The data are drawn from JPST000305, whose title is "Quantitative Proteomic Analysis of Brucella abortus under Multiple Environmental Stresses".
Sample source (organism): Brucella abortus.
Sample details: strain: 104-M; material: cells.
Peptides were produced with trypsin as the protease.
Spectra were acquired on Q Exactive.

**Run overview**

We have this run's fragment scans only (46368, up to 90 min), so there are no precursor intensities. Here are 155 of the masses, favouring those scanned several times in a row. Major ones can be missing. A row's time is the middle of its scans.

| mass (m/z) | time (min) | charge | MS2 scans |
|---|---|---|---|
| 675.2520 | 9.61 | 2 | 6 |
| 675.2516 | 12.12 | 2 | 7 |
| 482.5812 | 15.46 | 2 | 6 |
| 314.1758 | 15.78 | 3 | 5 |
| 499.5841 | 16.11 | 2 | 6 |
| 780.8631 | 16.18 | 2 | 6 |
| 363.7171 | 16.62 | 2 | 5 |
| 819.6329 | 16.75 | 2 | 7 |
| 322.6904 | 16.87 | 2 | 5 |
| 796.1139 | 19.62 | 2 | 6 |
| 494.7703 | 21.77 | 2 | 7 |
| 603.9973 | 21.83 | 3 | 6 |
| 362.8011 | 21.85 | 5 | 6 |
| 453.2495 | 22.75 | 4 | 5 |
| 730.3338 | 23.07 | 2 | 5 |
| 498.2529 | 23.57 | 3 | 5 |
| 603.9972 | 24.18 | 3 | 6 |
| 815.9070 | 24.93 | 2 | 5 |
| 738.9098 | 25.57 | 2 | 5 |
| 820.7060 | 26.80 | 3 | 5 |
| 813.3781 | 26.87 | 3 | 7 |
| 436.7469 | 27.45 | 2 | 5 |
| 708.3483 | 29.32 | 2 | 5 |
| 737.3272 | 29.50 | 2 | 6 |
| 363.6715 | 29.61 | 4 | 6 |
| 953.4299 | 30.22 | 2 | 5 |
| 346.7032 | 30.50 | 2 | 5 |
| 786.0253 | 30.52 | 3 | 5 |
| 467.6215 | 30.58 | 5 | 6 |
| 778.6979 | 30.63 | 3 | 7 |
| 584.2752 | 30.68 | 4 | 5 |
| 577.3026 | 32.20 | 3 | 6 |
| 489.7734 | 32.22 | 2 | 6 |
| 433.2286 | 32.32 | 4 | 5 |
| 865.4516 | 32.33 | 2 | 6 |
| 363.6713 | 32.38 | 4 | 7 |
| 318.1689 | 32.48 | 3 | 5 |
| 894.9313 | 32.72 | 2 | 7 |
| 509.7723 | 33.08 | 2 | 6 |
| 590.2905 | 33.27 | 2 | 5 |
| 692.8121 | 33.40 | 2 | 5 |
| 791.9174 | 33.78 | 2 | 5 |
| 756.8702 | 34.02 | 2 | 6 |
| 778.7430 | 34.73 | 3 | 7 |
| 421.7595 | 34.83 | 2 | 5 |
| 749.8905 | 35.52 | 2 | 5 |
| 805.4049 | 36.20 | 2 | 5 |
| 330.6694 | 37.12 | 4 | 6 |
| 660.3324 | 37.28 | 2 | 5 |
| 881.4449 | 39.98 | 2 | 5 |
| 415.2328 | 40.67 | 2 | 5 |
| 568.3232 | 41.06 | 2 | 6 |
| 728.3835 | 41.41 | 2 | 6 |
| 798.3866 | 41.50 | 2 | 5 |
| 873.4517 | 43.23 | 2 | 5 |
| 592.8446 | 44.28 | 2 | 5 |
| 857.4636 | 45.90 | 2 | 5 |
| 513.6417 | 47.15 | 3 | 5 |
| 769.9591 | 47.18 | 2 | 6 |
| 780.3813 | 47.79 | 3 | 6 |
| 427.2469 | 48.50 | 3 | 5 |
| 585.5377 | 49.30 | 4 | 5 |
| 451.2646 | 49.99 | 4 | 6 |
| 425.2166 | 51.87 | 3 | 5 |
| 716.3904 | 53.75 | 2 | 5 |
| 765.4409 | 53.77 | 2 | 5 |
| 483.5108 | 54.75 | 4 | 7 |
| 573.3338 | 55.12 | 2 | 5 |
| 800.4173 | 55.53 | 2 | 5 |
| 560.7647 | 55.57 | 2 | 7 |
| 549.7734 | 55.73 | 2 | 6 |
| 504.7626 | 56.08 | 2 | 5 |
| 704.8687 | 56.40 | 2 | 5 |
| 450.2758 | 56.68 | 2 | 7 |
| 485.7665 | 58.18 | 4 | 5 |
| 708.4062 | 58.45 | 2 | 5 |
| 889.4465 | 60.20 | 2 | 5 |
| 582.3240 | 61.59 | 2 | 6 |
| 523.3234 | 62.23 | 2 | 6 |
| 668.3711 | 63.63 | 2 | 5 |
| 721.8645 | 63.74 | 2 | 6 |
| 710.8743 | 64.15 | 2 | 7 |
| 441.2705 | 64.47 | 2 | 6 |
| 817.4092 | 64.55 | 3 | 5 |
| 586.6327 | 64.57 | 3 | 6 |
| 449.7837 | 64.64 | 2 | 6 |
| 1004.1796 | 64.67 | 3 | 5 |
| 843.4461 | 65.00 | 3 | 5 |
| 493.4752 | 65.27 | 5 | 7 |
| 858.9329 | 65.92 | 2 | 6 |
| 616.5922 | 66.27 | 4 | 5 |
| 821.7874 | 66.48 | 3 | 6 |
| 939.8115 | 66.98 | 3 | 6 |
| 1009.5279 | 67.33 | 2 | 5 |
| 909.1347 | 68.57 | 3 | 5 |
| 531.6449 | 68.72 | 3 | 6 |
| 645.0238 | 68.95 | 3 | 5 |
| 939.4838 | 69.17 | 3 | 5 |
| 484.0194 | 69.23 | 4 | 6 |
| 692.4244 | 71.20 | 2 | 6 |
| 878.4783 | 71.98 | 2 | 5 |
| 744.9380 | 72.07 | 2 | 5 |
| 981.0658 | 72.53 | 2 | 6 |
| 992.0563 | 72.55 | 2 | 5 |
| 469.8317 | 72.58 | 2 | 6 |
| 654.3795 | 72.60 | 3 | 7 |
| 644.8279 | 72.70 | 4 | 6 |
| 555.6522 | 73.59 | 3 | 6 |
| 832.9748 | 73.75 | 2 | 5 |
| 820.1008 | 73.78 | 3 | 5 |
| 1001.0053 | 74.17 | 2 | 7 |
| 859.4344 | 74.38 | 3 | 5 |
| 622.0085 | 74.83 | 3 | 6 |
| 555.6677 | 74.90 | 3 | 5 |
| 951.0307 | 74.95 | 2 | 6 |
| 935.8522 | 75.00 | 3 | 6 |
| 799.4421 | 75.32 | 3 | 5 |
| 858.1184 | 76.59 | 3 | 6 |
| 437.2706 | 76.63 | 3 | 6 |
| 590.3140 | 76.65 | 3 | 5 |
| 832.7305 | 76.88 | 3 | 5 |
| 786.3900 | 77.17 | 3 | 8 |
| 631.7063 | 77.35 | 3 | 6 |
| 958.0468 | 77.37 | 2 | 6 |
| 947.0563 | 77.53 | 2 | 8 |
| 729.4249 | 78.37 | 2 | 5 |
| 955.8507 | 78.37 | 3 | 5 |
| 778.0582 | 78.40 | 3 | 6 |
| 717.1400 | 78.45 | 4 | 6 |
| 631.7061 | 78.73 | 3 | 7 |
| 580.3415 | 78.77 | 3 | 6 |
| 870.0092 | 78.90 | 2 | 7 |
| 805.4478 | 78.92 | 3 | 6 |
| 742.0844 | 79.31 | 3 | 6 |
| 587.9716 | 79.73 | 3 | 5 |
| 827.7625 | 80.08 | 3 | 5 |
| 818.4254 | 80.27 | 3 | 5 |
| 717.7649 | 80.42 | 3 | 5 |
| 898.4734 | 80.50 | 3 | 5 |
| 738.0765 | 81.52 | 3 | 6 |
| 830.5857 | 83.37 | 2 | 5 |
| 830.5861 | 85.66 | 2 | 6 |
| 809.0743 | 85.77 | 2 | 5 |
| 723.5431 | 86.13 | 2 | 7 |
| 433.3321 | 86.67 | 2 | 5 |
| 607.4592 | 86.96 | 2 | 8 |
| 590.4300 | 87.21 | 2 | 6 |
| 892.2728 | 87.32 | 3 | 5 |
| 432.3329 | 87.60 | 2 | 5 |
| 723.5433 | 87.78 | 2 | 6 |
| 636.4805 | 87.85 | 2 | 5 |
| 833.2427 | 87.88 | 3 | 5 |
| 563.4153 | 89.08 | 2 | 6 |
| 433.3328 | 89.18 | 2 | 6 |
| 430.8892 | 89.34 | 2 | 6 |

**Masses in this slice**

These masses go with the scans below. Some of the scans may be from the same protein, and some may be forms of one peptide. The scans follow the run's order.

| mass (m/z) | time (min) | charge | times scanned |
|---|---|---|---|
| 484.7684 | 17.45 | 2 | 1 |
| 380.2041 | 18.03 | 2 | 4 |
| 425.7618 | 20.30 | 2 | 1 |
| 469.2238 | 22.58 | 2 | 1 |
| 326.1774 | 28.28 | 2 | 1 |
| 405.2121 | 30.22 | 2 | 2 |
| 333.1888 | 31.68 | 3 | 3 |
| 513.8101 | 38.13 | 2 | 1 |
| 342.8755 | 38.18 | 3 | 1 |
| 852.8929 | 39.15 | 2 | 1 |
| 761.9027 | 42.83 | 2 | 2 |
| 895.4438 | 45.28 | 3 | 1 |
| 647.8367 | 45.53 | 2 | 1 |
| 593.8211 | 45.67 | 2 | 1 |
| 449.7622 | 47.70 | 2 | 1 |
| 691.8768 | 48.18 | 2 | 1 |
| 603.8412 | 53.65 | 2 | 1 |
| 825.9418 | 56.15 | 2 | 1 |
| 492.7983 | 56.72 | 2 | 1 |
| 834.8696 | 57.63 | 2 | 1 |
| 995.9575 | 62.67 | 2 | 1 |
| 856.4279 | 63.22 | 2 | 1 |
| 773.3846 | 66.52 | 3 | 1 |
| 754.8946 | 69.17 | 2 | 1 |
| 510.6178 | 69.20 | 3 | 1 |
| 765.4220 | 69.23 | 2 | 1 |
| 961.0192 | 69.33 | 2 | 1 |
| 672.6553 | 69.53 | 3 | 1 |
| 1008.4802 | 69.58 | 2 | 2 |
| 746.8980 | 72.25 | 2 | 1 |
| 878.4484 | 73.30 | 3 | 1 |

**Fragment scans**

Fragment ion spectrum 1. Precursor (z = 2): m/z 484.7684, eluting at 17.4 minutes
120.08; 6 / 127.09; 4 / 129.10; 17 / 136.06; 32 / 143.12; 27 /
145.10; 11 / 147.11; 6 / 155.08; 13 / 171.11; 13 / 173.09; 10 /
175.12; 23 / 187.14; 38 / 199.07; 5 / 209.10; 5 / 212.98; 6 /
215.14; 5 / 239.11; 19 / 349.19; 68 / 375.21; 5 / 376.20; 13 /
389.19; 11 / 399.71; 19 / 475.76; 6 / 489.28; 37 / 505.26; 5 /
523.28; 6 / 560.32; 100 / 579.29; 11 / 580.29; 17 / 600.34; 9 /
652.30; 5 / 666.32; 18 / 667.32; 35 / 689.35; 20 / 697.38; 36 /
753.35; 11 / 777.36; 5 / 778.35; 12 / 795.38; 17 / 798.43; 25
Putative peptide: GLTHALNSR
Confidence in the match: almost certain
Not ruled out: none
Assignments:
120.08; 6 ? / 127.09; 4 ? / 129.10; 17 ? / 136.06; 32 ? / 143.12; 27 a2 /
145.10; 11 ? / 147.11; 6 ? / 155.08; 13 ? / 171.11; 13 b2 / 173.09; 10 ? /
175.12; 23 y1 / 187.14; 38 int(LT-CO) / 199.07; 5 ? / 209.10; 5 int(HA) / 212.98; 6 ? /
215.14; 5 int(LT) / 239.11; 19 int(TH) / 349.19; 68 y6^2+ / 375.21; 5 ? / 376.20; 13 y3 /
389.19; 11 ? / 399.71; 19 y7^2+ / 475.76; 6 precursor-H2O^2+ / 489.28; 37 y4 / 505.26; 5 ? /
523.28; 6 ? / 560.32; 100 y5 / 579.29; 11 ? / 580.29; 17 ? / 600.34; 9 ? /
652.30; 5 ? / 666.32; 18 ? / 667.32; 35 ? / 689.35; 20 ? / 697.38; 36 y6 /
753.35; 11 ? / 777.36; 5 ? / 778.35; 12 ? / 795.38; 17 ? / 798.43; 25 y7

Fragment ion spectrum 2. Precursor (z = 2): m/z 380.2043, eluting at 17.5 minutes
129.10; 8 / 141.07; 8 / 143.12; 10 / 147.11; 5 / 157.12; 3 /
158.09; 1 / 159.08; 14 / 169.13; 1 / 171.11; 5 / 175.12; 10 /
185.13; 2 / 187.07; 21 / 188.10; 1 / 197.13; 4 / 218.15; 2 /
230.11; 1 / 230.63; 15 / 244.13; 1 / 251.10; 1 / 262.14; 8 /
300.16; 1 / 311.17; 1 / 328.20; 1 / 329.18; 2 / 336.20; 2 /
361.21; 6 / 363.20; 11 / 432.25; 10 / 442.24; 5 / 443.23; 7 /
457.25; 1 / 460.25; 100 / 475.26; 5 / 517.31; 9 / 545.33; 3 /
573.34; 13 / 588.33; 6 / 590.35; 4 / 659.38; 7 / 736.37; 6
Putative peptide: GEIPSTR
Confidence in the match: almost certain
Not ruled out: none
Assignments:
129.10; 8 ? / 141.07; 8 ? / 143.12; 10 ? / 147.11; 5 ? / 157.12; 3 ? /
158.09; 1 y1-NH3 / 159.08; 14 a2 / 169.13; 1 ? / 171.11; 5 ? / 175.12; 10 y1 /
185.13; 2 ? / 187.07; 21 b2 / 188.10; 1 ? / 197.13; 4 ? / 218.15; 2 ? /
230.11; 1 ? / 230.63; 15 y4^2+ / 244.13; 1 ? / 251.10; 1 ? / 262.14; 8 ? /
300.16; 1 b3 / 311.17; 1 ? / 328.20; 1 ? / 329.18; 2 ? / 336.20; 2 ? /
361.21; 6 ? / 363.20; 11 y3 / 432.25; 10 ? / 442.24; 5 y4-H2O / 443.23; 7 y4-NH3 /
457.25; 1 ? / 460.25; 100 y4 / 475.26; 5 ? / 517.31; 9 ? / 545.33; 3 ? /
573.34; 13 y5 / 588.33; 6 ? / 590.35; 4 ? / 659.38; 7 ? / 736.37; 6 ?

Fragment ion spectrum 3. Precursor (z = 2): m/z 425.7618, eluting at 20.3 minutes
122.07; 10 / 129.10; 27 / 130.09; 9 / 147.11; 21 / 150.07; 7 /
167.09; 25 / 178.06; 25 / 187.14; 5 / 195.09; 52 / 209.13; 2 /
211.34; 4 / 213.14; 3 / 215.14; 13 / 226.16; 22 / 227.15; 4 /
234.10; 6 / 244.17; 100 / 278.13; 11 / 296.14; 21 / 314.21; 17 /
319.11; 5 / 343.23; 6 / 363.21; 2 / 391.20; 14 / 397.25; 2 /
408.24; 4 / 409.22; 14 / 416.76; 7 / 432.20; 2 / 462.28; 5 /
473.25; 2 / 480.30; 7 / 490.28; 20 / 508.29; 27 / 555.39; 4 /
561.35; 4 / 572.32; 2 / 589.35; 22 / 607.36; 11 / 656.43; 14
Putative peptide: GHTLVVPK
Confidence in the match: almost certain
Not ruled out: none
Assignments:
122.07; 10 ? / 129.10; 27 y1-H2O / 130.09; 9 y1-NH3 / 147.11; 21 y1 / 150.07; 7 ? /
167.09; 25 a2 / 178.06; 25 ? / 187.14; 5 int(TL-CO) / 195.09; 52 b2 / 209.13; 2 ? /
211.34; 4 ? / 213.14; 3 ? / 215.14; 13 int(TL) / 226.16; 22 y2-H2O / 227.15; 4 ? /
234.10; 6 ? / 244.17; 100 y2 / 278.13; 11 b3-H2O / 296.14; 21 ? / 314.21; 17 int(TLV) /
319.11; 5 ? / 343.23; 6 y3 / 363.21; 2 ? / 391.20; 14 ? / 397.25; 2 y7^2+ /
408.24; 4 ? / 409.22; 14 b4 / 416.76; 7 precursor-H2O^2+ / 432.20; 2 ? / 462.28; 5 ? /
473.25; 2 ? / 480.30; 7 a5 / 490.28; 20 b5-H2O / 508.29; 27 b5 / 555.39; 4 y5 /
561.35; 4 ? / 572.32; 2 ? / 589.35; 22 b6-H2O / 607.36; 11 b6 / 656.43; 14 y6

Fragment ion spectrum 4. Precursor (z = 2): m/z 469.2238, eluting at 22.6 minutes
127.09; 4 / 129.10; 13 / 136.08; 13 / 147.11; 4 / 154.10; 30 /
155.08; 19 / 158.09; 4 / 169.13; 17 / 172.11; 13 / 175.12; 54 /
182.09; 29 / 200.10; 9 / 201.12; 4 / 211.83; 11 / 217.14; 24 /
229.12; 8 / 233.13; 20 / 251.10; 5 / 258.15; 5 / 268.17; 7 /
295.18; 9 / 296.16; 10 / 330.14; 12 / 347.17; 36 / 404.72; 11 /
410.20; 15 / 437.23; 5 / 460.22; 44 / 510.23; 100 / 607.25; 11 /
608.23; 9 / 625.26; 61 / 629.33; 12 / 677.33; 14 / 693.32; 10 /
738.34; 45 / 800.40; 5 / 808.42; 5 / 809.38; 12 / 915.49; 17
Putative peptide: QALDYGDR
Confidence in the match: almost certain
Not ruled out: none
Assignments:
127.09; 4 ? / 129.10; 13 ? / 136.08; 13 Y immonium / 147.11; 4 ? / 154.10; 30 ? /
155.08; 19 ? / 158.09; 4 y1-NH3 / 169.13; 17 ? / 172.11; 13 a2 / 175.12; 54 y1 /
182.09; 29 b2-H2O / 200.10; 9 b2 / 201.12; 4 int(LD-CO) / 211.83; 11 ? / 217.14; 24 ? /
229.12; 8 int(LD) / 233.13; 20 ? / 251.10; 5 ? / 258.15; 5 ? / 268.17; 7 ? /
295.18; 9 b3-H2O / 296.16; 10 b3-NH3 / 330.14; 12 y3-NH3 / 347.17; 36 y3 / 404.72; 11 ? /
410.20; 15 b4-H2O / 437.23; 5 ? / 460.22; 44 precursor-H2O^2+ / 510.23; 100 y4 / 607.25; 11 y5-H2O /
608.23; 9 y5-NH3 / 625.26; 61 y5 / 629.33; 12 ? / 677.33; 14 ? / 693.32; 10 ? /
738.34; 45 y6 / 800.40; 5 ? / 808.42; 5 ? / 809.38; 12 y7 / 915.49; 17 ?

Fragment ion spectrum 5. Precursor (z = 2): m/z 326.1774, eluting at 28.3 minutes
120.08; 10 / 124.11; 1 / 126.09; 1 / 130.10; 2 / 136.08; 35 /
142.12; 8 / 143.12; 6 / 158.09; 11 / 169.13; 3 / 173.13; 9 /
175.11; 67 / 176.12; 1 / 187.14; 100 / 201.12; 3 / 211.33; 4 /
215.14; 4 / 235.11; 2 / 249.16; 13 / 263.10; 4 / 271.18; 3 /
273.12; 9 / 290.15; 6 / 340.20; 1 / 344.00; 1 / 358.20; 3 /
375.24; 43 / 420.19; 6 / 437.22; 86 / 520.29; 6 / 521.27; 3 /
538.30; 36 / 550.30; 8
Putative peptide: unidentified

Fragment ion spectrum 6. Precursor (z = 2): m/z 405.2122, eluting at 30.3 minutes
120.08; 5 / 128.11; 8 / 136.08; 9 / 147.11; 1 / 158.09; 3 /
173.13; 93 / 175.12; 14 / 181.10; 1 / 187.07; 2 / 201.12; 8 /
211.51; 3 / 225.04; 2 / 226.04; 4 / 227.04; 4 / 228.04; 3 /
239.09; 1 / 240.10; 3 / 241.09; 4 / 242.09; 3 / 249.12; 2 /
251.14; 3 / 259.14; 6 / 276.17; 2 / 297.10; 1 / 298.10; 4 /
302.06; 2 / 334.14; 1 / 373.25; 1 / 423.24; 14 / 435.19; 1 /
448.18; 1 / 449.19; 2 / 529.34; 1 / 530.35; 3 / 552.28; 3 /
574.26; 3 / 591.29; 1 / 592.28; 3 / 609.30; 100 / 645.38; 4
Putative peptide: SIGEFTR
Confidence in the match: almost certain
Not ruled out: none
Assignments:
120.08; 5 F immonium / 128.11; 8 ? / 136.08; 9 ? / 147.11; 1 ? / 158.09; 3 y1-NH3 /
173.13; 93 a2 / 175.12; 14 y1 / 181.10; 1 ? / 187.07; 2 int(GE) / 201.12; 8 b2 /
211.51; 3 ? / 225.04; 2 ? / 226.04; 4 ? / 227.04; 4 ? / 228.04; 3 ? /
239.09; 1 ? / 240.10; 3 ? / 241.09; 4 ? / 242.09; 3 ? / 249.12; 2 int(FT) /
251.14; 3 ? / 259.14; 6 y2-NH3 / 276.17; 2 y2 / 297.10; 1 ? / 298.10; 4 ? /
302.06; 2 ? / 334.14; 1 int(GEF) / 373.25; 1 ? / 423.24; 14 y3 / 435.19; 1 int(GEFT) /
448.18; 1 ? / 449.19; 2 ? / 529.34; 1 ? / 530.35; 3 ? / 552.28; 3 y4 /
574.26; 3 ? / 591.29; 1 y5-H2O / 592.28; 3 y5-NH3 / 609.30; 100 y5 / 645.38; 4 ?

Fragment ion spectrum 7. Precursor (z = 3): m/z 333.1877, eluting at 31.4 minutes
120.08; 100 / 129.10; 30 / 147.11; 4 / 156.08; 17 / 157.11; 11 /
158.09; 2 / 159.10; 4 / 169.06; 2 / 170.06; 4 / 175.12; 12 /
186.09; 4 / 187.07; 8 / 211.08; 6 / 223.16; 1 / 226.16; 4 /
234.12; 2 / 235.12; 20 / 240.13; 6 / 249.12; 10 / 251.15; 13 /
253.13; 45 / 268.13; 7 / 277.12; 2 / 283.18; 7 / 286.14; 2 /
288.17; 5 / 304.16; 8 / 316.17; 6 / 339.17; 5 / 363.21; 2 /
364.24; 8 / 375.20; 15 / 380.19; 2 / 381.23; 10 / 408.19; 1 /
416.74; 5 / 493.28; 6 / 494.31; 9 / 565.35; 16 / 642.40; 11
Putative peptide: FEGVALKPH
Confidence in the match: almost certain
Not ruled out: none
Assignments:
120.08; 100 F immonium / 129.10; 30 ? / 147.11; 4 ? / 156.08; 17 y1 / 157.11; 11 ? /
158.09; 2 ? / 159.10; 4 ? / 169.06; 2 int(EG-H2O) / 170.06; 4 ? / 175.12; 12 ? /
186.09; 4 ? / 187.07; 8 int(EG) / 211.08; 6 ? / 223.16; 1 ? / 226.16; 4 int(KP) /
234.12; 2 ? / 235.12; 20 y2-H2O / 240.13; 6 ? / 249.12; 10 a2 / 251.15; 13 ? /
253.13; 45 y2 / 268.13; 7 int(EGV-H2O) / 277.12; 2 b2 / 283.18; 7 y5^2+ / 286.14; 2 int(EGV) /
288.17; 5 ? / 304.16; 8 ? / 316.17; 6 ? / 339.17; 5 ? / 363.21; 2 y3-H2O /
364.24; 8 ? / 375.20; 15 ? / 380.19; 2 ? / 381.23; 10 y3 / 408.19; 1 ? /
416.74; 5 y8-H2O^2+ / 493.28; 6 ? / 494.31; 9 y4 / 565.35; 16 y5 / 642.40; 11 ?

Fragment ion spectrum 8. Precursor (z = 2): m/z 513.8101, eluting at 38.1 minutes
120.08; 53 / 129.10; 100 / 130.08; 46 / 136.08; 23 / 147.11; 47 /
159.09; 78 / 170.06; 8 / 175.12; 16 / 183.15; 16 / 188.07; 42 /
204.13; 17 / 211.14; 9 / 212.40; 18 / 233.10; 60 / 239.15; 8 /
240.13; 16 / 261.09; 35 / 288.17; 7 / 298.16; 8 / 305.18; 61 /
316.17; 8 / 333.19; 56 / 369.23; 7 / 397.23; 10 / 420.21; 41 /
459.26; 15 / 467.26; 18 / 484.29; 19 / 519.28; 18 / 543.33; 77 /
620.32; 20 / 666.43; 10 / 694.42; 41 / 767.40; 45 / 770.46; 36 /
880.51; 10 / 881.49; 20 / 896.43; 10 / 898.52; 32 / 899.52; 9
Putative peptide: KQNLPLWK
Confidence in the match: almost certain
Not ruled out: none
Assignments:
120.08; 53 ? / 129.10; 100 y1-H2O / 130.08; 46 y1-NH3 / 136.08; 23 ? / 147.11; 47 y1 /
159.09; 78 W immonium / 170.06; 8 ? / 175.12; 16 ? / 183.15; 16 int(LP-CO) / 188.07; 42 ? /
204.13; 17 ? / 211.14; 9 int(LP) / 212.40; 18 ? / 233.10; 60 ? / 239.15; 8 b2-H2O /
240.13; 16 b2-NH3 / 261.09; 35 ? / 288.17; 7 ? / 298.16; 8 ? / 305.18; 61 ? /
316.17; 8 y2-NH3 / 333.19; 56 y2 / 369.23; 7 ? / 397.23; 10 int(PLW) / 420.21; 41 ? /
459.26; 15 ? / 467.26; 18 b4-NH3 / 484.29; 19 b4 / 519.28; 18 ? / 543.33; 77 y4 /
620.32; 20 ? / 666.43; 10 a6 / 694.42; 41 b6 / 767.40; 45 ? / 770.46; 36 y6 /
880.51; 10 b7 / 881.49; 20 y7-NH3 / 896.43; 10 ? / 898.52; 32 y7 / 899.52; 9 ?

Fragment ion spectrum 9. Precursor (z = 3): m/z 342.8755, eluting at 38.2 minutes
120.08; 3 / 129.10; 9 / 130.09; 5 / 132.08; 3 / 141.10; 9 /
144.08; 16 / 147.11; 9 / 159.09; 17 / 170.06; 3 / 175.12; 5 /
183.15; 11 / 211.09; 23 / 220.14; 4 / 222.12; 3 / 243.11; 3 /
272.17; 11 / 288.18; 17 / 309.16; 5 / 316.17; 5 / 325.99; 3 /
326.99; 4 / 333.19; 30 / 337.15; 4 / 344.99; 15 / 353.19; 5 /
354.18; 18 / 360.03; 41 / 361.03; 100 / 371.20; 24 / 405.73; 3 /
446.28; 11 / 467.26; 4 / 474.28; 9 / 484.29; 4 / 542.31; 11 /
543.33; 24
The same neutral mass as scan 8, at another charge and at about the same time. Recurring here: scan 8's b4, y1, y2 and y4.
Putative peptide: KQNLPLWK
Confidence in the match: almost certain
Not ruled out: none
Assignments:
120.08; 3 ? / 129.10; 9 y1-H2O / 130.09; 5 y1-NH3 / 132.08; 3 ? / 141.10; 9 ? /
144.08; 16 ? / 147.11; 9 y1 / 159.09; 17 W immonium / 170.06; 3 ? / 175.12; 5 ? /
183.15; 11 ? / 211.09; 23 ? / 220.14; 4 ? / 222.12; 3 ? / 243.11; 3 ? /
272.17; 11 y4^2+ / 288.18; 17 ? / 309.16; 5 ? / 316.17; 5 y2-NH3 / 325.99; 3 ? /
326.99; 4 ? / 333.19; 30 y2 / 337.15; 4 ? / 344.99; 15 ? / 353.19; 5 b3-H2O /
354.18; 18 b3-NH3 / 360.03; 41 ? / 361.03; 100 ? / 371.20; 24 b3 / 405.73; 3 ? /
446.28; 11 y3 / 467.26; 4 b4-NH3 / 474.28; 9 ? / 484.29; 4 b4 / 542.31; 11 ? /
543.33; 24 y4

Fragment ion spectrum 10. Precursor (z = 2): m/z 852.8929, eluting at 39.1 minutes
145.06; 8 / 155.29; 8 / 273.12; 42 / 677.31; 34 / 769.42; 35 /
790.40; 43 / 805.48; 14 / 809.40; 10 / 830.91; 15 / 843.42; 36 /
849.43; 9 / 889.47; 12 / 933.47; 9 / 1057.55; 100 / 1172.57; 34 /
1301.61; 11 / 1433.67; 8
Putative peptide: SGQMEDPAVLSENAEK
Confidence in the match: almost certain
Not ruled out: none
Assignments:
145.06; 8 b2 / 155.29; 8 ? / 273.12; 42 b3 / 677.31; 34 y6 / 769.42; 35 ? /
790.40; 43 y7 / 805.48; 14 ? / 809.40; 10 ? / 830.91; 15 ? / 843.42; 36 ? /
849.43; 9 ? / 889.47; 12 y8 / 933.47; 9 ? / 1057.55; 100 y10 / 1172.57; 34 y11 /
1301.61; 11 ? / 1433.67; 8 ?

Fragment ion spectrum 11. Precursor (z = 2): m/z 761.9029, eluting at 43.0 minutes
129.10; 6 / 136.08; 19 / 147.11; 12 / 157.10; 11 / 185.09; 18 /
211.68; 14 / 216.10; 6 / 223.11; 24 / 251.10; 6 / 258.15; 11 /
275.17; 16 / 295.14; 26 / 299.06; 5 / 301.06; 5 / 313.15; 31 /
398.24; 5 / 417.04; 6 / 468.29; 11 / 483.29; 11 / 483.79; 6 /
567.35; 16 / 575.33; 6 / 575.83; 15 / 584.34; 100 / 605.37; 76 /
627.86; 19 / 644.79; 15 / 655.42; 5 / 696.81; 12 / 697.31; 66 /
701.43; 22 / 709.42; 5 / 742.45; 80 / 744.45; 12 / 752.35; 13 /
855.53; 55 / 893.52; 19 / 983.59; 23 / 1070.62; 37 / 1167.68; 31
Putative peptide: no confident match

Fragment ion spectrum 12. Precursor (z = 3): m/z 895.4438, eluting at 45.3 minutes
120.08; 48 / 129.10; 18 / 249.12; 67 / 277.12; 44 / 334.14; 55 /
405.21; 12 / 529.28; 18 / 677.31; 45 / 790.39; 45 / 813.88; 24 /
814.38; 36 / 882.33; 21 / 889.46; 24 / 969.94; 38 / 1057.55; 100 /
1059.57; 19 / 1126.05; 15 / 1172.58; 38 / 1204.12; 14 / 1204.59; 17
Putative peptide: FEGVALKPHSGQMEDPAVLSENAEK selected as M+1
Confidence in the match: highly likely
Not ruled out: none
Assignments:
120.08; 48 F immonium / 129.10; 18 y1-H2O / 249.12; 67 a2 / 277.12; 44 b2 / 334.14; 55 b3 /
405.21; 12 ? / 529.28; 18 y10^2+ / 677.31; 45 y6 / 790.39; 45 y7 / 813.88; 24 b15^2+ /
814.38; 36 b15^2+ M+1 / 882.33; 21 ? / 889.46; 24 y8 / 969.94; 38 y18^2+ / 1057.55; 100 y10 /
1059.57; 19 ? / 1126.05; 15 y21^2+ / 1172.58; 38 y11 / 1204.12; 14 y23^2+ / 1204.59; 17 b23^2+

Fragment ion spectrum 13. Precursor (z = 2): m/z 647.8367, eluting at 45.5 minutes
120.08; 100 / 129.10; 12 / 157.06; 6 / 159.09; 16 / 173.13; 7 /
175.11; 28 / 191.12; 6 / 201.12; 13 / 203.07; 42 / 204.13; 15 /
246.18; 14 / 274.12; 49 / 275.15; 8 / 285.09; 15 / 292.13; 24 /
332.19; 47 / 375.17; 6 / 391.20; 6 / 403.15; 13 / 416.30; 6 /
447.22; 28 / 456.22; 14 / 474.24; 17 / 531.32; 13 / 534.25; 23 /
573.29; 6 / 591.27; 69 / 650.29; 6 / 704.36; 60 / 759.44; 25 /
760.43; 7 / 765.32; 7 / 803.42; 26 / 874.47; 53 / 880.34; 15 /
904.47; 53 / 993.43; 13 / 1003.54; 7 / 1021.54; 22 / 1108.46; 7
Putative peptide: GSFVTVIGSN[Deamidated]GAGK
Confidence in the match: almost certain
Not ruled out: none
Assignments:
120.08; 100 F immonium / 129.10; 12 y1-H2O / 157.06; 6 ? / 159.09; 16 ? / 173.13; 7 int(VT-CO) /
175.11; 28 ? / 191.12; 6 ? / 201.12; 13 int(VT) / 203.07; 42 int(SN[Deamidated]) / 204.13; 15 y2 /
246.18; 14 ? / 274.12; 49 b3-H2O / 275.15; 8 ? / 285.09; 15 ? / 292.13; 24 b3 /
332.19; 47 y4 / 375.17; 6 ? / 391.20; 6 b4 / 403.15; 13 ? / 416.30; 6 ? /
447.22; 28 y5 / 456.22; 14 ? / 474.24; 17 b5-H2O / 531.32; 13 ? / 534.25; 23 y6 /
573.29; 6 ? / 591.27; 69 y7 / 650.29; 6 ? / 704.36; 60 y8 / 759.44; 25 ? /
760.43; 7 ? / 765.32; 7 ? / 803.42; 26 y9 / 874.47; 53 ? / 880.34; 15 ? /
904.47; 53 y10 / 993.43; 13 ? / 1003.54; 7 y11 / 1021.54; 22 ? / 1108.46; 7 ?

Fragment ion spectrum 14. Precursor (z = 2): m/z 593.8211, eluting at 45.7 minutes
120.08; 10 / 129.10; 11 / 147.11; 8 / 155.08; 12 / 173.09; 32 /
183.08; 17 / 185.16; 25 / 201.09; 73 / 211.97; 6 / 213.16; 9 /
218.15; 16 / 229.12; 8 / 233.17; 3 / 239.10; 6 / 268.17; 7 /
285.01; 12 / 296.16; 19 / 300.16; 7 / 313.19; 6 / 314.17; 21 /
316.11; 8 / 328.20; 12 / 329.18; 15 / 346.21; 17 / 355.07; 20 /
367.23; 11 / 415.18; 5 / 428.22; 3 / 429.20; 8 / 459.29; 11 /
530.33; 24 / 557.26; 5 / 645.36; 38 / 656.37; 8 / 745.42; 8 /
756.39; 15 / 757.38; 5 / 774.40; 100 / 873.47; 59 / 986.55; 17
Putative peptide: EALVEDALQAK
Confidence in the match: almost certain
Not ruled out: none
Assignments:
120.08; 10 ? / 129.10; 11 y1-H2O / 147.11; 8 y1 / 155.08; 12 ? / 173.09; 32 a2 /
183.08; 17 b2-H2O / 185.16; 25 ? / 201.09; 73 ? / 211.97; 6 ? / 213.16; 9 int(LV) /
218.15; 16 y2 / 229.12; 8 int(VE) / 233.17; 3 ? / 239.10; 6 ? / 268.17; 7 ? /
285.01; 12 ? / 296.16; 19 b3-H2O / 300.16; 7 int(DAL) / 313.19; 6 int(ALQ) / 314.17; 21 b3 /
316.11; 8 int(EDA) / 328.20; 12 y3-H2O / 329.18; 15 y3-NH3 / 346.21; 17 y3 / 355.07; 20 ? /
367.23; 11 ? / 415.18; 5 int(VEDA) / 428.22; 3 int(DALQ) / 429.20; 8 int(EDAL) / 459.29; 11 y4 /
530.33; 24 y5 / 557.26; 5 ? / 645.36; 38 y6 / 656.37; 8 ? / 745.42; 8 ? /
756.39; 15 y7-H2O / 757.38; 5 y7-NH3 / 774.40; 100 y7 / 873.47; 59 y8 / 986.55; 17 y9

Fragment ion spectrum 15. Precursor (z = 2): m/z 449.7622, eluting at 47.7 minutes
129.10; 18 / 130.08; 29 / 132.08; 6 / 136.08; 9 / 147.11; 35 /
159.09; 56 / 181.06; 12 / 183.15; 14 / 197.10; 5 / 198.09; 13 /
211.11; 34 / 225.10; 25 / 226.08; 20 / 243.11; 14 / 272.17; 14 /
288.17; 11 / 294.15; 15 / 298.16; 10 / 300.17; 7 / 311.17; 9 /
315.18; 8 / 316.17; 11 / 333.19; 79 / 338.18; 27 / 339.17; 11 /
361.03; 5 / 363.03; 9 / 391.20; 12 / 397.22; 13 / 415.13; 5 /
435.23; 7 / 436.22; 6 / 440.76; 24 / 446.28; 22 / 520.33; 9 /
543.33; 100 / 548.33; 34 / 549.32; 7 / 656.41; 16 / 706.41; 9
Relative to scan 9, this peptide measures about 128.09 Da lighter. Recurring here: that scan's y1, y2, y3, y4 and y4^2+. Shifted by that mass: that scan's b3 to 243.11 (b2 here).
Putative peptide: QNLPLWK
Confidence in the match: almost certain
Not ruled out: none
Assignments:
129.10; 18 y1-H2O / 130.08; 29 ? / 132.08; 6 ? / 136.08; 9 ? / 147.11; 35 y1 /
159.09; 56 W immonium / 181.06; 12 ? / 183.15; 14 ? / 197.10; 5 ? / 198.09; 13 ? /
211.11; 34 ? / 225.10; 25 b2-H2O / 226.08; 20 b2-NH3 / 243.11; 14 b2 / 272.17; 14 y4^2+ /
288.17; 11 ? / 294.15; 15 ? / 298.16; 10 ? / 300.17; 7 int(LW) / 311.17; 9 ? /
315.18; 8 y2-H2O / 316.17; 11 y2-NH3 / 333.19; 79 y2 / 338.18; 27 b3-H2O / 339.17; 11 b3-NH3 /
361.03; 5 ? / 363.03; 9 ? / 391.20; 12 ? / 397.22; 13 int(PLW) / 415.13; 5 ? /
435.23; 7 b4-H2O / 436.22; 6 b4-NH3 / 440.76; 24 precursor-H2O^2+ / 446.28; 22 y3 / 520.33; 9 ? /
543.33; 100 y4 / 548.33; 34 ? / 549.32; 7 ? / 656.41; 16 y5 / 706.41; 9 ?

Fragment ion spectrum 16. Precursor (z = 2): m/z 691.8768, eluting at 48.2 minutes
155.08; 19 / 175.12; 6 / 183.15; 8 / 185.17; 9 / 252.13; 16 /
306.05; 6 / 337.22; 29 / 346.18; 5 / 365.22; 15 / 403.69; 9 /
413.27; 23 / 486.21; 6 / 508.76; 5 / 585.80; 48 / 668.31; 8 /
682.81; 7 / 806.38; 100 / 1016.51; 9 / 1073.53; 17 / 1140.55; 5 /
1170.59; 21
Putative peptide: VLPGPLPYAEGNR
Confidence in the match: almost certain
Not ruled out: none
Assignments:
155.08; 19 int(PG) / 175.12; 6 y1 / 183.15; 8 ? / 185.17; 9 a2 / 252.13; 16 int(PGP) /
306.05; 6 ? / 337.22; 29 ? / 346.18; 5 y3 / 365.22; 15 ? / 403.69; 9 y7^2+ /
413.27; 23 ? / 486.21; 6 ? / 508.76; 5 y9^2+ / 585.80; 48 y11^2+ / 668.31; 8 ? /
682.81; 7 ? / 806.38; 100 y7 / 1016.51; 9 y9 / 1073.53; 17 y10 / 1140.55; 5 ? /
1170.59; 21 y11

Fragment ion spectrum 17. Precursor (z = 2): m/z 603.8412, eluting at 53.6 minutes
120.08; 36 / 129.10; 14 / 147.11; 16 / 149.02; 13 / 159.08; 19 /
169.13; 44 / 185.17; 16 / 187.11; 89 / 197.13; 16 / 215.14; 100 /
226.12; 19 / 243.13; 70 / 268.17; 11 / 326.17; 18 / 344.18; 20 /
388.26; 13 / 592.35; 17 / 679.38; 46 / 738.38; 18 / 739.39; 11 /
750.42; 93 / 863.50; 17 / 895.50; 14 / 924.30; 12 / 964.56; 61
Putative peptide: LETLASGFGIAK
Confidence in the match: almost certain
Not ruled out: none
Assignments:
120.08; 36 F immonium / 129.10; 14 y1-H2O / 147.11; 16 y1 / 149.02; 13 ? / 159.08; 19 int(AS) /
169.13; 44 ? / 185.17; 16 ? / 187.11; 89 ? / 197.13; 16 ? / 215.14; 100 a2 /
226.12; 19 ? / 243.13; 70 b2 / 268.17; 11 ? / 326.17; 18 b3-H2O / 344.18; 20 b3 /
388.26; 13 y4 / 592.35; 17 y6 / 679.38; 46 y7 / 738.38; 18 ? / 739.39; 11 ? /
750.42; 93 y8 / 863.50; 17 y9 / 895.50; 14 ? / 924.30; 12 ? / 964.56; 61 y10

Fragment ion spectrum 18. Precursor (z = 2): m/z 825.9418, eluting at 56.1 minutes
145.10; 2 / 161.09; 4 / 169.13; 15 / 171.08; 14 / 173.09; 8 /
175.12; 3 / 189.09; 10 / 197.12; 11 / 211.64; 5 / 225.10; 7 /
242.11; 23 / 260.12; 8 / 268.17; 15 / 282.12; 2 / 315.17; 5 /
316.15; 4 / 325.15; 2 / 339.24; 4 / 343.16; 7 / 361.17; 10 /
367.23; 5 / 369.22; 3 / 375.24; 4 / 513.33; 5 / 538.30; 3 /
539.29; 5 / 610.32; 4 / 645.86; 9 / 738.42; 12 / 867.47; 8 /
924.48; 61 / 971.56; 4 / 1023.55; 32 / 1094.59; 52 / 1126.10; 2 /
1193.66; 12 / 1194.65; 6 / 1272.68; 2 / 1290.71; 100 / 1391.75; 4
Putative peptide: STATPVAVGESIYSIR
Confidence in the match: almost certain
Not ruled out: none
Assignments:
145.10; 2 int(TA-CO) / 161.09; 4 a2 / 169.13; 15 ? / 171.08; 14 ? / 173.09; 8 int(TA) /
175.12; 3 y1 / 189.09; 10 b2 / 197.12; 11 ? / 211.64; 5 ? / 225.10; 7 ? /
242.11; 23 b3-H2O / 260.12; 8 b3 / 268.17; 15 int(PVA) / 282.12; 2 ? / 315.17; 5 ? /
316.15; 4 ? / 325.15; 2 ? / 339.24; 4 ? / 343.16; 7 b4-H2O / 361.17; 10 b4 /
367.23; 5 int(PVAV) / 369.22; 3 int(ATPV) / 375.24; 4 y3 / 513.33; 5 ? / 538.30; 3 y4 /
539.29; 5 b6-H2O / 610.32; 4 b7-H2O / 645.86; 9 y12^2+ / 738.42; 12 y6 / 867.47; 8 y7 /
924.48; 61 y8 / 971.56; 4 ? / 1023.55; 32 y9 / 1094.59; 52 y10 / 1126.10; 2 ? /
1193.66; 12 y11 / 1194.65; 6 ? / 1272.68; 2 ? / 1290.71; 100 y12 / 1391.75; 4 y13

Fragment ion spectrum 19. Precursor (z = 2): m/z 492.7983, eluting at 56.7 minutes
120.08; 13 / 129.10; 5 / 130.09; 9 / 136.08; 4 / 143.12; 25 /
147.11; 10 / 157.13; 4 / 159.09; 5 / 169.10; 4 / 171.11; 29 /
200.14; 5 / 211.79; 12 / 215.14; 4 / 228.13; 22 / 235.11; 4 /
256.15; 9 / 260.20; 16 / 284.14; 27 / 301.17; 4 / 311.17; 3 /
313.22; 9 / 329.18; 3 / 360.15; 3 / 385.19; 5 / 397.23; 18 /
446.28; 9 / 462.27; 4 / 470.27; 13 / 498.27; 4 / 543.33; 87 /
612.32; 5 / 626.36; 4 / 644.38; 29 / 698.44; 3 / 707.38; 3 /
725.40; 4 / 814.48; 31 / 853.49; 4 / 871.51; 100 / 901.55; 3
Putative peptide: IGGITPWLK
Confidence in the match: almost certain
Not ruled out: none
Assignments:
120.08; 13 ? / 129.10; 5 y1-H2O / 130.09; 9 y1-NH3 / 136.08; 4 ? / 143.12; 25 a2 /
147.11; 10 y1 / 157.13; 4 ? / 159.09; 5 W immonium / 169.10; 4 ? / 171.11; 29 b2 /
200.14; 5 a3 / 211.79; 12 ? / 215.14; 4 int(IT) / 228.13; 22 b3 / 235.11; 4 ? /
256.15; 9 int(PW-CO) / 260.20; 16 y2 / 284.14; 27 int(PW) / 301.17; 4 ? / 311.17; 3 ? /
313.22; 9 ? / 329.18; 3 int(GGIT) / 360.15; 3 ? / 385.19; 5 int(TPW) / 397.23; 18 int(PWL) /
446.28; 9 y3 / 462.27; 4 ? / 470.27; 13 ? / 498.27; 4 int(ITPW) / 543.33; 87 y4 /
612.32; 5 ? / 626.36; 4 y5-H2O / 644.38; 29 y5 / 698.44; 3 ? / 707.38; 3 b7-H2O /
725.40; 4 b7 / 814.48; 31 y7 / 853.49; 4 y8-H2O / 871.51; 100 y8 / 901.55; 3 ?

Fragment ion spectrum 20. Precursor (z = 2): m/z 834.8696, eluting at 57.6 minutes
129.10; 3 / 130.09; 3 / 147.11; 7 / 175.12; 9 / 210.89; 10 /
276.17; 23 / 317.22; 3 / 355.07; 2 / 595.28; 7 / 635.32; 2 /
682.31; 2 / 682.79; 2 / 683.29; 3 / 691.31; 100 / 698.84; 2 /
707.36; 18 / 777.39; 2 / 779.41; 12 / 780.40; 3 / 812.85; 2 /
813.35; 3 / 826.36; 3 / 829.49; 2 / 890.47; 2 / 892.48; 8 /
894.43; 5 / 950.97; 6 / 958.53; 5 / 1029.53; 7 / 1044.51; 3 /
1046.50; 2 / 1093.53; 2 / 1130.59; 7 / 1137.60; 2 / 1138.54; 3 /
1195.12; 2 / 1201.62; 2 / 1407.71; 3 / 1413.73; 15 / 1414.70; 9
Putative peptide: unknown
A peptide near this m/z would explain some peaks: AALPDATHLALGFDTR, 2+, precursor 834.94. Ions: 175.12: y1 | 276.17: y2 | 595.28: y5 | 777.39: b8 | 779.41: y7 | 890.47: b9 | 892.48: y8

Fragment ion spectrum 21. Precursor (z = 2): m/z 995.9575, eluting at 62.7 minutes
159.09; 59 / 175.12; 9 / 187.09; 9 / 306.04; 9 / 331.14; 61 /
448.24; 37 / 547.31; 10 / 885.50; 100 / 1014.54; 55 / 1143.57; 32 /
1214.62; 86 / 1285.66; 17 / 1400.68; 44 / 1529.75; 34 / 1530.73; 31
Putative peptide: no reliable match
A peptide near this m/z would explain some peaks: SGWMENAAEEPQLVAAMR, 2+, precursor 995.47. Ions: 175.12: y1 | 331.14: b3 | 448.24: y4 | 885.50: y8 | 1014.54: y9 | 1143.57: y10 | 1214.62: y11 | 1285.66: y12

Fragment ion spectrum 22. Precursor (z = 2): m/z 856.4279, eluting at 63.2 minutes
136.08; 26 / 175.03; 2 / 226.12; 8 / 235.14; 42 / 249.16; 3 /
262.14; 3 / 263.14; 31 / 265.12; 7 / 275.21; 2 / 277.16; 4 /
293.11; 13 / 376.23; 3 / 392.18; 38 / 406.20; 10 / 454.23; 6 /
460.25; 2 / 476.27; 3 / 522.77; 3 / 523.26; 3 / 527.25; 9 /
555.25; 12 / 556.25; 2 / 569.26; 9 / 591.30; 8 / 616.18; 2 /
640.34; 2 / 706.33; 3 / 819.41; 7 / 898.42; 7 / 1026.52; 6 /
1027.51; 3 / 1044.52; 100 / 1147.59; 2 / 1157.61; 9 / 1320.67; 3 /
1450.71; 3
Putative peptide: YVEYIPQLDDLTDK
Confidence in the match: almost certain
Not ruled out: none
Assignments:
136.08; 26 Y immonium / 175.03; 2 ? / 226.12; 8 int(PQ) / 235.14; 42 a2 / 249.16; 3 int(YI-CO) /
262.14; 3 y2 / 263.14; 31 b2 / 265.12; 7 int(EY-CO) / 275.21; 2 ? / 277.16; 4 int(YI) /
293.11; 13 int(EY) / 376.23; 3 ? / 392.18; 38 b3 / 406.20; 10 int(EYI) / 454.23; 6 int(PQLD) /
460.25; 2 ? / 476.27; 3 y4 / 522.77; 3 ? / 523.26; 3 ? / 527.25; 9 a4 /
555.25; 12 b4 / 556.25; 2 ? / 569.26; 9 int(PQLDD) / 591.30; 8 y5 / 616.18; 2 ? /
640.34; 2 ? / 706.33; 3 y6 / 819.41; 7 y7 / 898.42; 7 ? / 1026.52; 6 ? /
1027.51; 3 ? / 1044.52; 100 y9 / 1147.59; 2 ? / 1157.61; 9 y10 / 1320.67; 3 y11 /
1450.71; 3 b12

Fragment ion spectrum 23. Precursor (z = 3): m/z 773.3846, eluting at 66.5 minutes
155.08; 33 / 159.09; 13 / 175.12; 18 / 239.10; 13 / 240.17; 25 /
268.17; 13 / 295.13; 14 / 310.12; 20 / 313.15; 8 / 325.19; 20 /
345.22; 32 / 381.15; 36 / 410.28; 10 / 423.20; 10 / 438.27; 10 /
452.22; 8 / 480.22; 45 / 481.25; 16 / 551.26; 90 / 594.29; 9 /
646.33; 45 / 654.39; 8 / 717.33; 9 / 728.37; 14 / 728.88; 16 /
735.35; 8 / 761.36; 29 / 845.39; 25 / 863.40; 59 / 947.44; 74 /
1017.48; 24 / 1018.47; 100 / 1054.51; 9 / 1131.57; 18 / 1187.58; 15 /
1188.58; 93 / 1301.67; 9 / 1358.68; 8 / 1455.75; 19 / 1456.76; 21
Putative peptide: DGHAVAPSQPGIGIAWDWDAVR
Confidence in the match: almost certain
Not ruled out: none
Assignments:
155.08; 33 int(PG) / 159.09; 13 W immonium / 175.12; 18 y1 / 239.10; 13 ? / 240.17; 25 ? /
268.17; 13 int(VAP) / 295.13; 14 ? / 310.12; 20 b3 / 313.15; 8 int(PSQ) / 325.19; 20 int(PGIG) /
345.22; 32 y3 / 381.15; 36 b4 / 410.28; 10 ? / 423.20; 10 b9-H2O^2+ / 438.27; 10 int(PGIGI) /
452.22; 8 a5 / 480.22; 45 b5 / 481.25; 16 ? / 551.26; 90 b6 / 594.29; 9 b13^2+ /
646.33; 45 y5 / 654.39; 8 ? / 717.33; 9 b8-H2O / 728.37; 14 y13^2+ / 728.88; 16 y13^2+ M+1 /
735.35; 8 b8 / 761.36; 29 y6 / 845.39; 25 b9-H2O / 863.40; 59 b9 / 947.44; 74 y7 /
1017.48; 24 b11 / 1018.47; 100 y8 / 1054.51; 9 ? / 1131.57; 18 y9 / 1187.58; 15 b13 /
1188.58; 93 y10 / 1301.67; 9 y11 / 1358.68; 8 y12 / 1455.75; 19 y13 / 1456.76; 21 y13 M+1

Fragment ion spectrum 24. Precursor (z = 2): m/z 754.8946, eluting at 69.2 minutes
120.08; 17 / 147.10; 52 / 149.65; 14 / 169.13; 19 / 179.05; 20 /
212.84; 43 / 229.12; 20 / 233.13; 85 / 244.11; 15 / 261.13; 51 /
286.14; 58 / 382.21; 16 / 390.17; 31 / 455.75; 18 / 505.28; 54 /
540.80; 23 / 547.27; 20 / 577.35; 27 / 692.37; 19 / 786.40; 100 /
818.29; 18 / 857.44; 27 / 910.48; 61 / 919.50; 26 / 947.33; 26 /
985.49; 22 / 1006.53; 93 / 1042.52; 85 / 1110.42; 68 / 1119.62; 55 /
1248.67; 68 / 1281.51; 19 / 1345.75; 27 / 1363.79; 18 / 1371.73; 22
Putative peptide: M[Oxidation]IELSNLDVVFGR
Confidence in the match: almost certain
Not ruled out: none
Assignments:
120.08; 17 F immonium / 147.10; 52 ? / 149.65; 14 ? / 169.13; 19 ? / 179.05; 20 ? /
212.84; 43 ? / 229.12; 20 ? / 233.13; 85 a2 / 244.11; 15 ? / 261.13; 51 b2 /
286.14; 58 ? / 382.21; 16 ? / 390.17; 31 b3 / 455.75; 18 ? / 505.28; 54 ? /
540.80; 23 ? / 547.27; 20 ? / 577.35; 27 y5 / 692.37; 19 y6 / 786.40; 100 ? /
818.29; 18 ? / 857.44; 27 ? / 910.48; 61 ? / 919.50; 26 y8 / 947.33; 26 ? /
985.49; 22 ? / 1006.53; 93 y9 / 1042.52; 85 ? / 1110.42; 68 ? / 1119.62; 55 y10 /
1248.67; 68 y11 / 1281.51; 19 ? / 1345.75; 27 ? / 1363.79; 18 ? / 1371.73; 22 ?
Probably co-isolated: WGVSAAAPVAVAAAGGAAPAAAAEEK, 3+, precursor 755.40. Ions: 244.11: b2 | 547.27: y5 | 786.40: y8 | 857.44: y9 | 910.48: b10 | 985.49: y11 | 1042.52: y12

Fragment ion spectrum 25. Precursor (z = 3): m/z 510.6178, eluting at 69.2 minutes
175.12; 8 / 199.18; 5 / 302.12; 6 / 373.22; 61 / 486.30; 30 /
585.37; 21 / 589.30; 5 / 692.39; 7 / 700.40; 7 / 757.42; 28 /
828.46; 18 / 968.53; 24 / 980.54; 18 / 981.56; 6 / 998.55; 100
Putative peptide: STMLGVLAGDVIPTR
Confidence in the match: almost certain
Not ruled out: none
Assignments:
175.12; 8 y1 / 199.18; 5 ? / 302.12; 6 b3-H2O / 373.22; 61 y3 / 486.30; 30 y4 /
585.37; 21 y5 / 589.30; 5 b6 / 692.39; 7 ? / 700.40; 7 y6 / 757.42; 28 y7 /
828.46; 18 y8 / 968.53; 24 ? / 980.54; 18 ? / 981.56; 6 ? / 998.55; 100 ?

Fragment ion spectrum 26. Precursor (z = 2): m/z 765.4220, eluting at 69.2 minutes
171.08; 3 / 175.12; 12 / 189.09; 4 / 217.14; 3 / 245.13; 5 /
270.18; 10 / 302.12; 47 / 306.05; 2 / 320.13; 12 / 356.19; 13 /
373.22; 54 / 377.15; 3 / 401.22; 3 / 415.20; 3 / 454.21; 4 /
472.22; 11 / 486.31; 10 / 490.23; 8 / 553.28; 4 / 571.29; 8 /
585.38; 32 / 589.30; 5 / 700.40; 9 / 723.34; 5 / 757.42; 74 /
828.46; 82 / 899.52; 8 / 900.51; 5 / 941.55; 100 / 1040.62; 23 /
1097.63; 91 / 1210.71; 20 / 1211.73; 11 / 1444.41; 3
Same neutral mass as scan 25, in a different charge state and at about the same time. Recurring here: scan 25's b6, y1, y3, y4, y5, y6, y7 and y8.
Putative peptide: STMLGVLAGDVIPTR
Confidence in the match: almost certain
Not ruled out: none
Assignments:
171.08; 3 b2-H2O / 175.12; 12 y1 / 189.09; 4 b2 / 217.14; 3 int(ML-CO) / 245.13; 5 int(ML) /
270.18; 10 int(LGV) / 302.12; 47 ? / 306.05; 2 ? / 320.13; 12 b3 / 356.19; 13 y3-NH3 /
373.22; 54 y3 / 377.15; 3 ? / 401.22; 3 int(MLGV) / 415.20; 3 b4-H2O / 454.21; 4 ? /
472.22; 11 b5-H2O / 486.31; 10 y4 / 490.23; 8 b5 / 553.28; 4 ? / 571.29; 8 b6-H2O /
585.38; 32 y5 / 589.30; 5 b6 / 700.40; 9 y6 / 723.34; 5 ? / 757.42; 74 y7 /
828.46; 82 y8 / 899.52; 8 ? / 900.51; 5 ? / 941.55; 100 y9 / 1040.62; 23 y10 /
1097.63; 91 y11 / 1210.71; 20 y12 / 1211.73; 11 ? / 1444.41; 3 ?

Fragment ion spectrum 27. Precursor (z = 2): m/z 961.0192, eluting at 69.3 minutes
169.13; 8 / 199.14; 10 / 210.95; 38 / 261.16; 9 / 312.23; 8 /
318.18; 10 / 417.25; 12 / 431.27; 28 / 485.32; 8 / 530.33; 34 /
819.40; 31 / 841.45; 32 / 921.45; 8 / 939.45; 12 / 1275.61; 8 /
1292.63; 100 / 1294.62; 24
Putative peptide: unassigned

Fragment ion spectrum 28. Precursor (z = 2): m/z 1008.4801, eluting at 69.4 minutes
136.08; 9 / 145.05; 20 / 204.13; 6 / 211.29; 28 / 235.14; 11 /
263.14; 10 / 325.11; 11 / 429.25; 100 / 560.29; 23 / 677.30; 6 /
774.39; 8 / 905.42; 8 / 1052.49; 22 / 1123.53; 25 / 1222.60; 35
Putative peptide: VYETDSVVAFMDVMPQGK
Confidence in the match: almost certain
Not ruled out: none
Assignments:
136.08; 9 Y immonium / 145.05; 20 ? / 204.13; 6 y2 / 211.29; 28 ? / 235.14; 11 a2 /
263.14; 10 b2 / 325.11; 11 ? / 429.25; 100 y4 / 560.29; 23 y5 / 677.30; 6 ? /
774.39; 8 y7 / 905.42; 8 y8 / 1052.49; 22 y9 / 1123.53; 25 y10 / 1222.60; 35 y11

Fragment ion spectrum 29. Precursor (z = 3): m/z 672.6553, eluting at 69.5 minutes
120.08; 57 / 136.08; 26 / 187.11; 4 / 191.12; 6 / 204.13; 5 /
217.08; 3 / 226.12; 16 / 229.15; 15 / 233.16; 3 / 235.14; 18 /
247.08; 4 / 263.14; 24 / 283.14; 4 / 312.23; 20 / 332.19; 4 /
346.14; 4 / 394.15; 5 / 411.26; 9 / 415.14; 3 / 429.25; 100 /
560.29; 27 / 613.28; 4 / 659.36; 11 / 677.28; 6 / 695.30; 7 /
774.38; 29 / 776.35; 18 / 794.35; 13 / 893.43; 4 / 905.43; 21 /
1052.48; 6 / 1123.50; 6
Same neutral mass as scan 28, in a different charge state and at about the same time. Shared peaks include scan 28's b2, y2, y4, y5, y7, y8 and y9.
Putative peptide: VYETDSVVAFMDVMPQGK
Confidence in the match: almost certain
Not ruled out: none
Assignments:
120.08; 57 F immonium / 136.08; 26 Y immonium / 187.11; 4 y2-NH3 / 191.12; 6 ? / 204.13; 5 y2 /
217.08; 3 int(TD) / 226.12; 16 int(PQ) / 229.15; 15 ? / 233.16; 3 ? / 235.14; 18 a2 /
247.08; 4 int(MD) / 263.14; 24 b2 / 283.14; 4 int(PQG) / 312.23; 20 ? / 332.19; 4 y3 /
346.14; 4 int(MDV) / 394.15; 5 int(FMD) / 411.26; 9 ? / 415.14; 3 ? / 429.25; 100 y4 /
560.29; 27 y5 / 613.28; 4 ? / 659.36; 11 y6 / 677.28; 6 b6-H2O / 695.30; 7 b6 /
774.38; 29 y7 / 776.35; 18 b7-H2O / 794.35; 13 b7 / 893.43; 4 b8 / 905.43; 21 y8 /
1052.48; 6 y9 / 1123.50; 6 ?

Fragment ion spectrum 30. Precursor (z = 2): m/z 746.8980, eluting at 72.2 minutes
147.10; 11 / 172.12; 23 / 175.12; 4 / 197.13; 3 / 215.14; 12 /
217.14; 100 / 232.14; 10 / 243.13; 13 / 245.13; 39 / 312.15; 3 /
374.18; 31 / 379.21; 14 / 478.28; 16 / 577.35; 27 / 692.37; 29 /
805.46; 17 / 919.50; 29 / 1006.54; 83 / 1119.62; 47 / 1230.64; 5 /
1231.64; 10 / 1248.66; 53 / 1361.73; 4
Compared with scan 24, this peptide measures about 15.99 Da lighter. Recurring here: that scan's y5, y6, y8, y9, y10 and y11. Moved by the same mass: that scan's b2 to 245.13, b3 to 374.18.
Putative peptide: MIELSNLDVVFGR
Confidence in the match: almost certain
Not ruled out: none
Assignments:
147.10; 11 ? / 172.12; 23 ? / 175.12; 4 y1 / 197.13; 3 ? / 215.14; 12 int(IE-CO) /
217.14; 100 a2 / 232.14; 10 y2 / 243.13; 13 int(IE) / 245.13; 39 b2 / 312.15; 3 ? /
374.18; 31 b3 / 379.21; 14 y3 / 478.28; 16 y4 / 577.35; 27 y5 / 692.37; 29 y6 /
805.46; 17 y7 / 919.50; 29 y8 / 1006.54; 83 y9 / 1119.62; 47 y10 / 1230.64; 5 y11-H2O /
1231.64; 10 ? / 1248.66; 53 y11 / 1361.73; 4 y12

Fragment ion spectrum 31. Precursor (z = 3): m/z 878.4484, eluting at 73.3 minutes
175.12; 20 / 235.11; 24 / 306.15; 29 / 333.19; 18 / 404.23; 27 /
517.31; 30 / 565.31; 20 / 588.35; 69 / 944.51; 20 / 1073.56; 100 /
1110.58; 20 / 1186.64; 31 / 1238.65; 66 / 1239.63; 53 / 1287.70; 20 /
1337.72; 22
Putative peptide: VFQDPLAGSC[Carbamidomethyl]GTLTIEENLALAASR
Confidence in the match: highly likely
Not ruled out: none
Assignments:
175.12; 20 y1 / 235.11; 24 ? / 306.15; 29 ? / 333.19; 18 y3 / 404.23; 27 y4 /
517.31; 30 y5 / 565.31; 20 ? / 588.35; 69 y6 / 944.51; 20 ? / 1073.56; 100 y10 /
1110.58; 20 ? / 1186.64; 31 y11 / 1238.65; 66 ? / 1239.63; 53 ? / 1287.70; 20 y12 /
1337.72; 22 ?

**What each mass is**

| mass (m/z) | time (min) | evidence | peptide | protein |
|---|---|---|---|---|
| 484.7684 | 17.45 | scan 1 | GLTHALNSR | ABC transporter, ATP-binding protein (Q57AK2) |
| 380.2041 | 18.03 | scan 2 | GEIPSTR | HIT family protein (Q57CX1) |
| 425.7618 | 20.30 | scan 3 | GHTLVVPK | HIT family protein (Q57CX1) |
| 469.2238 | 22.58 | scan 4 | QALDYGDR | ABC transporter, ATP-binding protein (Q57AK2) |
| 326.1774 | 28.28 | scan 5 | unlabelled | - |
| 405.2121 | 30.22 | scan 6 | SIGEFTR | Mandelate racemase/muconate lactonizing enzyme family protein (Q57FE3) |
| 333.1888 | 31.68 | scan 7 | FEGVALKPH | HIT family protein (Q57CX1) |
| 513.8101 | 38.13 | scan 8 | KQNLPLWK | Mandelate racemase/muconate lactonizing enzyme family protein (Q57FE3) |
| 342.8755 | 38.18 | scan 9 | KQNLPLWK | Mandelate racemase/muconate lactonizing enzyme family protein (Q57FE3) |
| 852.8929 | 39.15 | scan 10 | SGQMEDPAVLSENAEK | HIT family protein (Q57CX1) |
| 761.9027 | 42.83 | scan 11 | unlabelled | - |
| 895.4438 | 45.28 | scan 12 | FEGVALKPHSGQMEDPAVLSENAEK selected as M+1 | HIT family protein (Q57CX1) |
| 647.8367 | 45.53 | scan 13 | GSFVTVIGSN[Deamidated]GAGK | ABC transporter, ATP-binding protein (Q57AK2) |
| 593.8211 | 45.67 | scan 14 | EALVEDALQAK | Mandelate racemase/muconate lactonizing enzyme family protein (Q57FE3) |
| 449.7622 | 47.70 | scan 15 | QNLPLWK | Mandelate racemase/muconate lactonizing enzyme family protein (Q57FE3) |
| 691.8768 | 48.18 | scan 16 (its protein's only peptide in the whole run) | VLPGPLPYAEGNR | NUDIX hydrolase (Q57CD2) (rests on one peptide) |
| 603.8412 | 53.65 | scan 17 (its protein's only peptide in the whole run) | LETLASGFGIAK | nanE (rests on one peptide) |
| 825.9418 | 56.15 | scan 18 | STATPVAVGESIYSIR | Mandelate racemase/muconate lactonizing enzyme family protein (Q57FE3) |
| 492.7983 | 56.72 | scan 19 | IGGITPWLK | Mandelate racemase/muconate lactonizing enzyme family protein (Q57FE3) |
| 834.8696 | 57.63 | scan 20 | unlabelled | - |
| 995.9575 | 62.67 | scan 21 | unlabelled | - |
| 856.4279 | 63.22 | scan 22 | YVEYIPQLDDLTDK | Mandelate racemase/muconate lactonizing enzyme family protein (Q57FE3) |
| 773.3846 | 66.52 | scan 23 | DGHAVAPSQPGIGIAWDWDAVR | Mandelate racemase/muconate lactonizing enzyme family protein (Q57FE3) |
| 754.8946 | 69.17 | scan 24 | M[Oxidation]IELSNLDVVFGR | ABC transporter, ATP-binding protein (Q57AK2) |
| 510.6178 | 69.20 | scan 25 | STMLGVLAGDVIPTR | ABC transporter, ATP-binding protein (Q57AK2) |
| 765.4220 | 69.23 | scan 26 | STMLGVLAGDVIPTR | ABC transporter, ATP-binding protein (Q57AK2) |
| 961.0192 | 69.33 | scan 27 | unlabelled | - |
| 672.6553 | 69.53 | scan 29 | VYETDSVVAFMDVMPQGK | HIT family protein (Q57CX1) |
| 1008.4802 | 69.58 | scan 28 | VYETDSVVAFMDVMPQGK | HIT family protein (Q57CX1) |
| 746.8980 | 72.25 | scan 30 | MIELSNLDVVFGR | ABC transporter, ATP-binding protein (Q57AK2) |
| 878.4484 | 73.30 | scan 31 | VFQDPLAGSC[Carbamidomethyl]GTLTIEENLALAASR | ABC transporter, ATP-binding protein (Q57AK2) |

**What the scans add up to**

- Scans 1, 4, 13, 24, 25, 26, 30 and 31: 6 peptides of ABC transporter, ATP-binding protein (BruAb1_2031, Q57AK2). These scans cover residues 1-13, 32-60, 85-109, 114-122 and 211-218 of its 264 residues.
- Scans 2, 3, 7, 10, 12, 28 and 29: 6 peptides of HIT family protein (BruAb1_1174, Q57CX1). These scans cover residues 17-49 and 111-135 of its 140 residues.
- Scans 6, 8, 9, 14, 15, 18, 19, 22 and 23: 8 peptides of Mandelate racemase/muconate lactonizing enzyme family protein (BruAb1_0234, Q57FE3). These scans cover residues 117-124, 148-158, 240-255, 276-284, 317-330, 336-357 and 360-366 of its 372 residues.